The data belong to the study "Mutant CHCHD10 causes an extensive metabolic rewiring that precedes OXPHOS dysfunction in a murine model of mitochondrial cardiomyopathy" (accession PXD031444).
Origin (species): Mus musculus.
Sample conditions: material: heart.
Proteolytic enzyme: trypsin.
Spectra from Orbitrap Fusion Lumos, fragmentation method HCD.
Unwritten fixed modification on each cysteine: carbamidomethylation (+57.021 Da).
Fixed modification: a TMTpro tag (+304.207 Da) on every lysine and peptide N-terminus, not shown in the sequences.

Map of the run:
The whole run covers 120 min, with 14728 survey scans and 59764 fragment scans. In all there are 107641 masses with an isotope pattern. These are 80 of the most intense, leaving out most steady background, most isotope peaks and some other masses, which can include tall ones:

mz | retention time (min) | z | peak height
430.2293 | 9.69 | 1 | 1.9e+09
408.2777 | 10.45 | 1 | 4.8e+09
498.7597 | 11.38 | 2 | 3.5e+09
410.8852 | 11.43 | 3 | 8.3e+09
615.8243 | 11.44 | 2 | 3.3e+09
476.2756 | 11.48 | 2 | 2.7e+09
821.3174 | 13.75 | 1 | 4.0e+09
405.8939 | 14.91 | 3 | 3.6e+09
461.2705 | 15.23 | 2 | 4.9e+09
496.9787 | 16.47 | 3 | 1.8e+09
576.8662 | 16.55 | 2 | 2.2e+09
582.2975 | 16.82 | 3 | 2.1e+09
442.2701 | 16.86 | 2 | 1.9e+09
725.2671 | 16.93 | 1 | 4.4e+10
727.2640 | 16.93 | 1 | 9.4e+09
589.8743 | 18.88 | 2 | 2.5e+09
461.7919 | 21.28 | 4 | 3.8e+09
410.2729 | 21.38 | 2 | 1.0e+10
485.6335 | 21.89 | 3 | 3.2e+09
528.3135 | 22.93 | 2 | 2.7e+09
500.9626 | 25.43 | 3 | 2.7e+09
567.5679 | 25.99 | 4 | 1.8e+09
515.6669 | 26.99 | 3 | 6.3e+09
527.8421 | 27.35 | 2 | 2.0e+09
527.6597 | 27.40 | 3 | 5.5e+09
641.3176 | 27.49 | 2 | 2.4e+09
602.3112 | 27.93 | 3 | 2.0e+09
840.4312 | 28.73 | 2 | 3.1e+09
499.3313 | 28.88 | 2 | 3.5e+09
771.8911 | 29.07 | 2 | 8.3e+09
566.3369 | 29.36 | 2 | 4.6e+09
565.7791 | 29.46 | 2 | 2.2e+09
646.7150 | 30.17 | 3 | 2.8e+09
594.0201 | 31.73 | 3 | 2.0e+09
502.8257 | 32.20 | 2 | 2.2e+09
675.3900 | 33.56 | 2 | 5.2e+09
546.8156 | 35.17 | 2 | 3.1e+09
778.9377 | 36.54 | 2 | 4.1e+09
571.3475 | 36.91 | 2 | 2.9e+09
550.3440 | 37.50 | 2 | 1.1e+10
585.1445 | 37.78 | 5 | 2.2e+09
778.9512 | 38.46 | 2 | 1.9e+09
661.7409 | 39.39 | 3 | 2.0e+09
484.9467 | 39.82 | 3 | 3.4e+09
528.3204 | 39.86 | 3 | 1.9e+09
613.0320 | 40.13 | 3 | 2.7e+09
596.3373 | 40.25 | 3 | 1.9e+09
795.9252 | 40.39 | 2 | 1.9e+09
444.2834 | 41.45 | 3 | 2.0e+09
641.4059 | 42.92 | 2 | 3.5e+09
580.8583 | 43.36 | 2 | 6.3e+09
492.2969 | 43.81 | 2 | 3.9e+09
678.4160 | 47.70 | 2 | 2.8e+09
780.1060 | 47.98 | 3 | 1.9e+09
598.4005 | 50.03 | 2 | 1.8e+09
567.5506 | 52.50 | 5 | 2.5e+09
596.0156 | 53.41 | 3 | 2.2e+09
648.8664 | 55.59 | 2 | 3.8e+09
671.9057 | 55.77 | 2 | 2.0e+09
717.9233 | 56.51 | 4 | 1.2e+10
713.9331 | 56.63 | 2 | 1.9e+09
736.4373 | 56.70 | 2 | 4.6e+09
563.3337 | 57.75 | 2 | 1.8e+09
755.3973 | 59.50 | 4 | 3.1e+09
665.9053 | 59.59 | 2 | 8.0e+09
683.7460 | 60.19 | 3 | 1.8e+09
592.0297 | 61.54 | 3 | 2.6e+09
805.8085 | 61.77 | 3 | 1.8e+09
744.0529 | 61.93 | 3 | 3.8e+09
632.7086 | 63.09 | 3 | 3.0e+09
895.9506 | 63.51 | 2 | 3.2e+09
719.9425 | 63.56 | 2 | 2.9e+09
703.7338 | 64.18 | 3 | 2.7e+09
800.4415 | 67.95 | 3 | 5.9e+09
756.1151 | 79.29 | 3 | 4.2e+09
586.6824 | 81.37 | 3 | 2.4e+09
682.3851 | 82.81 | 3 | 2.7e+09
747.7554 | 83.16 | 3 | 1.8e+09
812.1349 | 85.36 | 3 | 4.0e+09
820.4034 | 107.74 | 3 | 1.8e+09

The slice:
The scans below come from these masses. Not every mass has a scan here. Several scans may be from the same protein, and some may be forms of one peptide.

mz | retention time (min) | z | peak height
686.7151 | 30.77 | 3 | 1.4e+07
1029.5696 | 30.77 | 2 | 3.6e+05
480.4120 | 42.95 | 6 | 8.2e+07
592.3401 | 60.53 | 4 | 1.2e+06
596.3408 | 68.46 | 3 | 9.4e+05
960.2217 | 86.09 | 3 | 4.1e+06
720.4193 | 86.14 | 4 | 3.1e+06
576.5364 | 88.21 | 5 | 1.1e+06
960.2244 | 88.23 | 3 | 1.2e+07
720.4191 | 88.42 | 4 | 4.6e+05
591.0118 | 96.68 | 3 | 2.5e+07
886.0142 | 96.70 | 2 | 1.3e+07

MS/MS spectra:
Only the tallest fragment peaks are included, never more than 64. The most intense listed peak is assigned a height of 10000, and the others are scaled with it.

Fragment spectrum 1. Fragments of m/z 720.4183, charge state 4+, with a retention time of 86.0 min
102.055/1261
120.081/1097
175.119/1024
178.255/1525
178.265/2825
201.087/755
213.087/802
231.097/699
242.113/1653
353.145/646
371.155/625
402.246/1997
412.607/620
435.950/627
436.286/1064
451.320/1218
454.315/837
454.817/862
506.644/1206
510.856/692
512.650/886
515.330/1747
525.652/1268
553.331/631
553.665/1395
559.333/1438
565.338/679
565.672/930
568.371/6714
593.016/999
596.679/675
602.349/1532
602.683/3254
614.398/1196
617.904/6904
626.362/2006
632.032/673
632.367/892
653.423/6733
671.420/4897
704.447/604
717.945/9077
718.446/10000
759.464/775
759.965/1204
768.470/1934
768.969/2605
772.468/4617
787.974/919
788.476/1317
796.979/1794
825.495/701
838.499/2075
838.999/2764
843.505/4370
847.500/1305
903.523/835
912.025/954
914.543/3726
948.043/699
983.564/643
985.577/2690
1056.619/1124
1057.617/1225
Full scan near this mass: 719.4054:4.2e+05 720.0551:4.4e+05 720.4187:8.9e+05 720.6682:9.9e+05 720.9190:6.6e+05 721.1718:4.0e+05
Explained peaks: 102.055 [immonium E]; 175.119 [y1]; 201.087 [AE internal]; 213.087 [ET-H2O internal]; 231.097 [ET internal]; 402.246 [y4]; 454.315 [b3²⁺]; 454.817 [b3²⁺+i]; 510.856 [b4²⁺]; 515.330 [y5]; 568.371 [b5²⁺]; 614.398 [y6]; 617.904 [b6²⁺]; 653.423 [b7²⁺]; 671.420 [y7]; 717.945 [b8²⁺]; 718.446 [b8²⁺+i]; 759.464 [b9-H2O²⁺]; 759.965 [b9-H2O²⁺+i]; 768.470 [b9²⁺]; 768.969 [b9²⁺+i]; 772.468 [y8]; 787.974 [b10-H2O²⁺]; 788.476 [b10-H2O²⁺+i]; 796.979 [b10²⁺]; 825.495 [y9-H2O]; 838.499 [b11-H2O²⁺]; 838.999 [b11-H2O²⁺+i]; 843.505 [y9]; 847.500 [b11²⁺]; 912.025 [b12²⁺]; 914.543 [y10]; 985.577 [y11]; 1056.619 [y12]; 1057.617 [y12+i]
Proposed sequence: KAVLDVAETGTEAAAATGVIGGIR
Estimated probability: 0.99
From: Serine protease inhibitor A3K (Serpina3k, P07759)

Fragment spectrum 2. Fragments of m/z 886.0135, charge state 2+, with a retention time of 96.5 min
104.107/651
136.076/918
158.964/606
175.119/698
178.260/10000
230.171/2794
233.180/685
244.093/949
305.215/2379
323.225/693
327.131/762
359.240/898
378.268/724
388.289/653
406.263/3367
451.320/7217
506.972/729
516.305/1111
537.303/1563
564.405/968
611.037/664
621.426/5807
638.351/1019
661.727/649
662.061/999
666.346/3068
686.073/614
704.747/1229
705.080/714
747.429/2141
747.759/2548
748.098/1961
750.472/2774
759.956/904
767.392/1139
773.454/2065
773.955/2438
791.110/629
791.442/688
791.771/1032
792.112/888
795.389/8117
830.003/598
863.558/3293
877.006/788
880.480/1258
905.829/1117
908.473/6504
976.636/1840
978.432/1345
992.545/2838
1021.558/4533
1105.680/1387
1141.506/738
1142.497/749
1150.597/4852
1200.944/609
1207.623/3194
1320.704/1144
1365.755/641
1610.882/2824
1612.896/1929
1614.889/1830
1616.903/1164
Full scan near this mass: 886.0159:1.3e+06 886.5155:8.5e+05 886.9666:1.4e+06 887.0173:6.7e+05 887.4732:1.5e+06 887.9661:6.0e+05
Explained peaks: 305.215 [tag ion]; 378.268 [a1]; 406.263 [b1]; 451.320 [y1]; 537.303 [b2]; 564.405 [y2]; 621.426 [y3]; 638.351 [a3]; 666.346 [b3]; 750.472 [y4]; 767.392 [a4]; 795.389 [b4]; 863.558 [y5]; 877.006 [precursor-H2O²⁺]; 880.480 [a5]; 908.473 [b5]; 976.636 [y6]; 1021.558 [b6]; 1105.680 [y7]; 1150.597 [b7]; 1207.623 [b8]; 1320.704 [b9]; 1365.755 [y9]
Proposed sequence: TMEEILEGLK
Estimated probability: 0.99
From: Serine protease inhibitor A3K (Serpina3k, P07759)

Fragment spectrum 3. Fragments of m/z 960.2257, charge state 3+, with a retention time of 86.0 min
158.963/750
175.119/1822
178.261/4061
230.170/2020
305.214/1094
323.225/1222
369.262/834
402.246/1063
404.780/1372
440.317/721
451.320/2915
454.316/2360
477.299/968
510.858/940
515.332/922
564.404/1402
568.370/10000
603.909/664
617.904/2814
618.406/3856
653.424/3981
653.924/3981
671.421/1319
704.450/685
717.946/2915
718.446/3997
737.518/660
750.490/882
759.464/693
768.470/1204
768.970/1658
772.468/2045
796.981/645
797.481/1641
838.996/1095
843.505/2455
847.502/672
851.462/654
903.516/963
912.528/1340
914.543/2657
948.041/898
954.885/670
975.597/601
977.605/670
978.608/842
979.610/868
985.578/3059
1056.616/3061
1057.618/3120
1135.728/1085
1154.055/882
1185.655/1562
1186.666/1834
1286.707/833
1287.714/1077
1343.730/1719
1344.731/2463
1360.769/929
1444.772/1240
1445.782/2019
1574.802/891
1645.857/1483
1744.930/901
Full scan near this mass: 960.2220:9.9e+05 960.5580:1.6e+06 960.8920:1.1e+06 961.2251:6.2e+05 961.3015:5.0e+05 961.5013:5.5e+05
The same neutral mass as scan 1, at another charge and at about the same time. The peaks in common include that scan's y4, y5, y7, y8, y9, y10, y11 and y12.
Explained peaks: 175.119 [y1]; 305.214 [tag ion]; 369.262 [b1²⁺]; 402.246 [y4]; 404.780 [b2²⁺]; 454.316 [b3²⁺]; 510.858 [b4²⁺]; 515.332 [y5]; 568.370 [b5²⁺]; 617.904 [b6²⁺]; 618.406 [b6²⁺+i]; 653.424 [b7²⁺]; 653.924 [b7²⁺+i]; 671.421 [y7]; 717.946 [b8²⁺]; 718.446 [b8²⁺+i]; 737.518 [b1]; 759.464 [b9-H2O²⁺]; 768.470 [b9²⁺]; 768.970 [b9²⁺+i]; 772.468 [y8]; 796.981 [b10²⁺]; 838.996 [b11-NH3²⁺]; 843.505 [y9]; 847.502 [b11²⁺]; 903.516 [b12-NH3²⁺]; 914.543 [y10]; 985.578 [y11]; 1056.616 [y12]; 1057.618 [y12+i]; 1135.728 [b5]; 1185.655 [y13]; 1186.666 [y13+i]; 1286.707 [y14]; 1287.714 [b22-NH3²⁺]; 1343.730 [y15]; 1344.731 [y15+i]; 1444.772 [y16]; 1445.782 [y16+i]
Proposed sequence: KAVLDVAETGTEAAAATGVIGGIR
Estimated probability: 0.99
From: Serine protease inhibitor A3K (Serpina3k, P07759)

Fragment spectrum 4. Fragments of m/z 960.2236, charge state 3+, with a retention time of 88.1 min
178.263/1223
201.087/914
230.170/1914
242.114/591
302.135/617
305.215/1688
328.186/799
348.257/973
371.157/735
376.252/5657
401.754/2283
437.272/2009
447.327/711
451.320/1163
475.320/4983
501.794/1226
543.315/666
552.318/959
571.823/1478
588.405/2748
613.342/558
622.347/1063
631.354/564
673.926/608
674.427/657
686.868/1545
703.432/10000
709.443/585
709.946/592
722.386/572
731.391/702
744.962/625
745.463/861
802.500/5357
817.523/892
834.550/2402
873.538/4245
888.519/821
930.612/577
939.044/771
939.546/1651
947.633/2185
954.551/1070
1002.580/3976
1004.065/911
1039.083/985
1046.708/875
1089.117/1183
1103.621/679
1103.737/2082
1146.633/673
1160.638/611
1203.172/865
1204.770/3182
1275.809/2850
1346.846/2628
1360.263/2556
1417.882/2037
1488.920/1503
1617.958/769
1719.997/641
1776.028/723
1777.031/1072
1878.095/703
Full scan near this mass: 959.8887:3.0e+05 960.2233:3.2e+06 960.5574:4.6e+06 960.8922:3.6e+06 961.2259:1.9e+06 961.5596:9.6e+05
Explained peaks: 201.087 [AE internal]; 302.135 [AET internal]; 305.215 [tag ion]; 328.186 [VLD internal]; 348.257 [a1]; 376.252 [b1]; 447.327 [a2]; 451.320 [y1]; 475.320 [b2]; 588.405 [b3]; 673.926 [y11²⁺]; 674.427 [y11²⁺+i]; 703.432 [b4]; 709.443 [y12²⁺]; 709.946 [y12²⁺+i]; 744.962 [y13²⁺]; 745.463 [y13²⁺+i]; 802.500 [b5]; 817.523 [y5-NH3]; 834.550 [y5]; 873.538 [b6]; 888.519 [y16²⁺]; 930.612 [y6-NH3]; 939.044 [y17²⁺]; 939.546 [y17²⁺+i]; 947.633 [y6]; 954.551 [precursor-NH3³⁺]; 1002.580 [b7]; 1039.083 [y19²⁺]; 1046.708 [y7]; 1103.621 [b8]; 1204.770 [y9]; 1275.809 [y10]; 1346.846 [y11]; 1417.882 [y12]; 1488.920 [y13]; 1617.958 [y14]; 1776.028 [y16]; 1777.031 [y16+i]
Proposed sequence: AVLDVAETGTEAAAATGVIGGIRK
Estimated probability: 0.99
From: Serine protease inhibitor A3K (Serpina3k, P07759)

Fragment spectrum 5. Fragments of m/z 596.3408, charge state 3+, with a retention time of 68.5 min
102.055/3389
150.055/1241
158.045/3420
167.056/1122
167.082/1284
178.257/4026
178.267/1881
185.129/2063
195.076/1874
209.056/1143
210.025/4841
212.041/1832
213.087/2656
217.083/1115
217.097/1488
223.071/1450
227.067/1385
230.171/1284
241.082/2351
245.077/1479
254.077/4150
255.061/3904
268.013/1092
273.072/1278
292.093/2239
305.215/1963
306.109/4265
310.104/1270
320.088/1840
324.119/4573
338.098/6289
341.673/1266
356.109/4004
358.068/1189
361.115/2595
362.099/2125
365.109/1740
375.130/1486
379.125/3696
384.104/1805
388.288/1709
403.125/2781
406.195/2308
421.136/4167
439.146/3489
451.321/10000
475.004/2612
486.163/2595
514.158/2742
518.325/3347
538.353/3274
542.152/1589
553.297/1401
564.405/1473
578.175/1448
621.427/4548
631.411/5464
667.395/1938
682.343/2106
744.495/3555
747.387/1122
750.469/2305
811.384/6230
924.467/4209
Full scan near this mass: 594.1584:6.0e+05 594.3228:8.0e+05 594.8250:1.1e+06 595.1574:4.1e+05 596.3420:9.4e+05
Compared with scan 2, the neutral mass is about 15.99 Da heavier. Recurring here: scan 2's y1, y2, y3 and y4. Shifted by that mass: scan 2's b2 to 553.297, b3 to 682.343, b4 to 811.384, b5 to 924.467.
Explained peaks: 102.055 [immonium E]; 305.215 [tag ion]; 451.321 [y1]; 553.297 [b2]; 564.405 [y2]; 621.427 [y3]; 682.343 [b3]; 747.387 [b4-CH4SO]; 750.469 [y4]; 811.384 [b4]; 924.467 [b5]
Proposed sequence: TM[Oxidation]EEILEGLK
Estimated probability: 0.99
From: Serine protease inhibitor A3K (Serpina3k, P07759)

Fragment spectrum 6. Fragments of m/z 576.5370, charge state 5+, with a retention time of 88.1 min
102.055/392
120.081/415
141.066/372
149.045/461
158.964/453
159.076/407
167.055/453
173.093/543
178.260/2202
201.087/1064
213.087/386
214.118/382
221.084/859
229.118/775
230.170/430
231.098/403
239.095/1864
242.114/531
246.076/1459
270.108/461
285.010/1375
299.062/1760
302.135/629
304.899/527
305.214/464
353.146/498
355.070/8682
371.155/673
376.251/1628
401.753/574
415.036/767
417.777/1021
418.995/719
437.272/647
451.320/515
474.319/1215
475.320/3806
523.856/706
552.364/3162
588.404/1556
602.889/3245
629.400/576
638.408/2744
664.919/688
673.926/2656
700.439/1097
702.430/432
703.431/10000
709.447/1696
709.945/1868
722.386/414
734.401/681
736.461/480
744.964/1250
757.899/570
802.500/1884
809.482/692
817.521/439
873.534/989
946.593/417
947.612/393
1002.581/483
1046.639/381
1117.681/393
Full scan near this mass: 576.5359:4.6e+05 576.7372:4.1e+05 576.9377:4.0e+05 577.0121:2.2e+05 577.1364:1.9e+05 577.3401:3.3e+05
The same neutral mass as scan 4, at another charge and at about the same time. Shared peaks include scan 4's b4, b5, b6, b7, y1, y11²⁺, y12²⁺ and y13²⁺.
Explained peaks: 102.055 [immonium E]; 141.066 [TG-H2O internal]; 159.076 [TG internal]; 173.093 [AT internal]; 201.087 [AE internal]; 213.087 [ET-H2O internal]; 214.118 [AAA internal]; 229.118 [LD internal]; 231.098 [ET internal]; 302.135 [AET internal]; 305.214 [tag ion]; 376.251 [b1]; 417.777 [y5²⁺]; 451.320 [y1]; 474.319 [y6²⁺]; 475.320 [b2]; 523.856 [y7²⁺]; 552.364 [y8²⁺]; 588.404 [b3]; 602.889 [y9²⁺]; 629.400 [y10-H2O²⁺]; 638.408 [y10²⁺]; 664.919 [y11-H2O²⁺]; 673.926 [y11²⁺]; 700.439 [y12-H2O²⁺]; 703.431 [b4]; 709.447 [y12²⁺]; 709.945 [y12²⁺+i]; 744.964 [y13²⁺]; 802.500 [b5]; 809.482 [y14²⁺]; 817.521 [y5-NH3]; 873.534 [b6]; 1002.581 [b7]
Proposed sequence: AVLDVAETGTEAAAATGVIGGIRK
Estimated probability: 0.99
From: Serine protease inhibitor A3K (Serpina3k, P07759)

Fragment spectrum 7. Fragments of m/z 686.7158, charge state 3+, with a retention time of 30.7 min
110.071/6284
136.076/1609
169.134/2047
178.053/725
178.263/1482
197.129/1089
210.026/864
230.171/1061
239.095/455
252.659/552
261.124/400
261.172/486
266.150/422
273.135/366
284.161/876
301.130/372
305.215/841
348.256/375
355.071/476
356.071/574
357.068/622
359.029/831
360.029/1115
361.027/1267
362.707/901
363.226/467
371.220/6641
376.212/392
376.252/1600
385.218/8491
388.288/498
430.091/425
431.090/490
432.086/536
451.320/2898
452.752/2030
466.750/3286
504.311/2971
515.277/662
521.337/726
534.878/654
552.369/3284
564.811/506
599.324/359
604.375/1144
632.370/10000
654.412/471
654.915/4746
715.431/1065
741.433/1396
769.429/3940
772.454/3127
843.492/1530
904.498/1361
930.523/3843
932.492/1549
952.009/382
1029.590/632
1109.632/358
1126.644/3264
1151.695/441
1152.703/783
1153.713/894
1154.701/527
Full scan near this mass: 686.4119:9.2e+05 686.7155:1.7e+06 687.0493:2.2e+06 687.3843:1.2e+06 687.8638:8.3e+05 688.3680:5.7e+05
Explained peaks: 110.071 [immonium H]; 136.076 [immonium Y]; 169.134 [PV-CO internal]; 197.129 [PV internal]; 261.124 [YP internal]; 266.150 [PVS-H2O internal]; 273.135 [HY-CO internal]; 284.161 [PVS internal]; 301.130 [HY internal]; 305.215 [tag ion]; 348.256 [a1]; 376.212 [b4-H2O²⁺]; 376.252 [b1]; 385.218 [b4²⁺]; 451.320 [y1]; 466.750 [b5²⁺]; 504.311 [b2]; 515.277 [b6²⁺]; 552.369 [y2]; 564.811 [b7²⁺]; 599.324 [b8-H2O²⁺]; 604.375 [a3]; 632.370 [b3]; 715.431 [y3]; 741.433 [a4]; 769.429 [b4]; 772.454 [y4]; 843.492 [y5]; 904.498 [a5]; 930.523 [y6]; 932.492 [b5]; 1029.590 [y7]; 1126.644 [y8]
Proposed sequence: AQQHYPVSAGYTK
Estimated probability: 0.99
From: Lipoprotein lipase (Lpl, P11152)

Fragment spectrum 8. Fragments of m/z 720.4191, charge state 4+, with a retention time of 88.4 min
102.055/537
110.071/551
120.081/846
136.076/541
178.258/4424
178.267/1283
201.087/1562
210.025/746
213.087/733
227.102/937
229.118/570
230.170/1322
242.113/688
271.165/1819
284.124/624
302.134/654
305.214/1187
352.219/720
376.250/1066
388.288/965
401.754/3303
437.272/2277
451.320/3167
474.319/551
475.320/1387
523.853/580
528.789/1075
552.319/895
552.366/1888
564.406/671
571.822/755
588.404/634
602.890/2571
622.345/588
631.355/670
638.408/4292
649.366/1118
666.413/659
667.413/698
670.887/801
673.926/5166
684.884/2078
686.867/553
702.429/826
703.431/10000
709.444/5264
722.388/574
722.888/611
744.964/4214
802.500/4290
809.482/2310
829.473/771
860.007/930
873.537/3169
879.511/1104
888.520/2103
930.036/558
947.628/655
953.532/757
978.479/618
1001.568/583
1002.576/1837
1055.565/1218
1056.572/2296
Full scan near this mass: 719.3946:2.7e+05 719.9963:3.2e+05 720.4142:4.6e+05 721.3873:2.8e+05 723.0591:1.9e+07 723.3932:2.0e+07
Same neutral mass as scan 6, at another charge and at about the same time. The peaks in common include that scan's y7²⁺, y8²⁺, y9²⁺, y10²⁺, y11²⁺, y12²⁺, y13²⁺ and y14²⁺.
Explained peaks: 102.055 [immonium E]; 201.087 [AE internal]; 229.118 [LD internal]; 284.124 [AET-H2O internal]; 302.134 [AET internal]; 305.214 [tag ion]; 376.250 [b1]; 451.320 [y1]; 474.319 [y6²⁺]; 475.320 [b2]; 523.853 [y7²⁺]; 552.366 [y8²⁺]; 588.404 [b3]; 602.890 [y9²⁺]; 638.408 [y10²⁺]; 673.926 [y11²⁺]; 703.431 [b4]; 709.444 [y12²⁺]; 744.964 [y13²⁺]; 802.500 [b5]; 809.482 [y14²⁺]; 860.007 [y15²⁺]; 873.537 [b6]; 879.511 [y16-H2O²⁺]; 888.520 [y16²⁺]; 930.036 [y17-H2O²⁺]; 947.628 [y6]; 1002.576 [b7]
Proposed sequence: AVLDVAETGTEAAAATGVIGGIRK
Estimated probability: 0.99
From: Serine protease inhibitor A3K (Serpina3k, P07759)

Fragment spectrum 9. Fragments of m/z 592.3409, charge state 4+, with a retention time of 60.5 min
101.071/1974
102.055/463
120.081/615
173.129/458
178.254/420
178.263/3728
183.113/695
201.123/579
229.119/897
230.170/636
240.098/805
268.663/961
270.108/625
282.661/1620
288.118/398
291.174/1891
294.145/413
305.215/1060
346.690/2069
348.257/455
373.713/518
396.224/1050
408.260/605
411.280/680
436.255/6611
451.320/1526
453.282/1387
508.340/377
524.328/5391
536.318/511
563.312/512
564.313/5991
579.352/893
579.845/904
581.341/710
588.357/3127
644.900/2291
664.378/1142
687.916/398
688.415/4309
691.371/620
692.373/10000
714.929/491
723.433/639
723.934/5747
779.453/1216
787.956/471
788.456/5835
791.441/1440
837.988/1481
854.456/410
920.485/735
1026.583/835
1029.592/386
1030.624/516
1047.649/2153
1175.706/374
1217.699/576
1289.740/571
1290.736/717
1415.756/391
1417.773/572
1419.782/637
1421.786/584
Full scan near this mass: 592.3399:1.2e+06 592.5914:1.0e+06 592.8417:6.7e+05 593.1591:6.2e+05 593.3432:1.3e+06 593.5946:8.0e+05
Explained peaks: 101.071 [immonium Q]; 102.055 [immonium E]; 173.129 [SL-CO internal]; 183.113 [SL-H2O internal]; 201.123 [SL internal]; 229.119 [VE internal]; 270.108 [EAS-H2O internal]; 288.118 [EAS internal]; 305.215 [tag ion]; 408.260 [a1]; 411.280 [y4²⁺]; 436.255 [b1]; 451.320 [y1]; 524.328 [y6²⁺]; 536.318 [a2]; 564.313 [b2]; 579.352 [y7-H2O²⁺]; 579.845 [y7-NH3²⁺]; 588.357 [y7²⁺]; 644.900 [y8²⁺]; 664.378 [a3]; 688.415 [y9²⁺]; 692.373 [b3]; 714.929 [y10-H2O²⁺]; 723.934 [y10²⁺]; 779.453 [y11-H2O²⁺]; 788.456 [y11²⁺]; 791.441 [b4]; 837.988 [y12²⁺]; 920.485 [b5]; 1030.624 [y6-NH3]; 1047.649 [y6]; 1175.706 [y7]
Proposed sequence: MQQVEASLQPETLRK
Estimated probability: 0.99
From: Serine protease inhibitor A3K (Serpina3k, P07759) (or a close relative)

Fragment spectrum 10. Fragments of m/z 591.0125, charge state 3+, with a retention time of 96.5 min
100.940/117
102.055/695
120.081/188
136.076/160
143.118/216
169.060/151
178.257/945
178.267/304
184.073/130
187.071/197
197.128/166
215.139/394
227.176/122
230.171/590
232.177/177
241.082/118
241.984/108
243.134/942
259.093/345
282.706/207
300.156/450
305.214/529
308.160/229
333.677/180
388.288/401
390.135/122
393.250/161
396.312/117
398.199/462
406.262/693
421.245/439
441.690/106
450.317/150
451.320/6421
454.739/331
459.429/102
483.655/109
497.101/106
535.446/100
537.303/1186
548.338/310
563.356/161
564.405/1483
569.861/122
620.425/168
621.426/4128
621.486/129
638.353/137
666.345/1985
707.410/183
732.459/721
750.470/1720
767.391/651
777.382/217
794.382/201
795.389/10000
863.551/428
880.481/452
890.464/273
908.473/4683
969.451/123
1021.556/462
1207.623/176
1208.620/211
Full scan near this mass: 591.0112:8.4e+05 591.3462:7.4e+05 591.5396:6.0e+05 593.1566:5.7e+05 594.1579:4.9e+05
Same neutral mass as scan 2, in a different charge state and at about the same time. Shared peaks include that scan's b5, b6, b8, y1, y2, y3, y4 and y5.
Explained peaks: 102.055 [immonium E]; 169.060 [EG-H2O internal]; 187.071 [EG internal]; 215.139 [EI-CO internal]; 227.176 [IL internal]; 241.082 [EE-H2O internal]; 243.134 [EI internal]; 259.093 [EE internal]; 282.706 [y2²⁺]; 300.156 [LEG internal]; 305.214 [tag ion]; 390.135 [MEE internal]; 406.262 [b1]; 451.320 [y1]; 537.303 [b2]; 564.405 [y2]; 621.426 [y3]; 638.353 [a3]; 666.345 [b3]; 732.459 [y4-H2O]; 750.470 [y4]; 767.391 [a4]; 777.382 [b4-H2O]; 795.389 [b4]; 863.551 [y5]; 880.481 [a5]; 890.464 [b5-H2O]; 908.473 [b5]; 1021.556 [b6]; 1207.623 [b8]; 1208.620 [b8+i]
Proposed sequence: TMEEILEGLK
Estimated probability: 0.99
From: Serine protease inhibitor A3K (Serpina3k, P07759)

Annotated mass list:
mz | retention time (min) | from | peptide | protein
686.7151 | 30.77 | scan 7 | AQQHYPVSAGYTK | Lpl
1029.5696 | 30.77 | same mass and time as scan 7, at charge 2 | AQQHYPVSAGYTK | Lpl
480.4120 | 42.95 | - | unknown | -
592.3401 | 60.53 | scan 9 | MQQVEASLQPETLRK | Serpina3k (or a close relative)
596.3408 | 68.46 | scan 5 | TM[Oxidation]EEILEGLK | Serpina3k
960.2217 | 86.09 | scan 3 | KAVLDVAETGTEAAAATGVIGGIR | Serpina3k
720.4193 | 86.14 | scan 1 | KAVLDVAETGTEAAAATGVIGGIR | Serpina3k
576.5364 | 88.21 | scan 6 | AVLDVAETGTEAAAATGVIGGIRK | Serpina3k
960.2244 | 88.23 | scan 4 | AVLDVAETGTEAAAATGVIGGIRK | Serpina3k
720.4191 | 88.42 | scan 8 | AVLDVAETGTEAAAATGVIGGIRK | Serpina3k
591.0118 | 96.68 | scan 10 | TMEEILEGLK | Serpina3k
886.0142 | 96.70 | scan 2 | TMEEILEGLK | Serpina3k

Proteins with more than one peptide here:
- Scans 1, 2, 3, 4, 5, 6, 8, 9 and 10: 4 peptides of Serine protease inhibitor A3K (Serpina3k, P07759). These scans cover residues 94-103, 283-297 and 360-384 of its 418 residues. 1 of the peptides could also come from a close relative.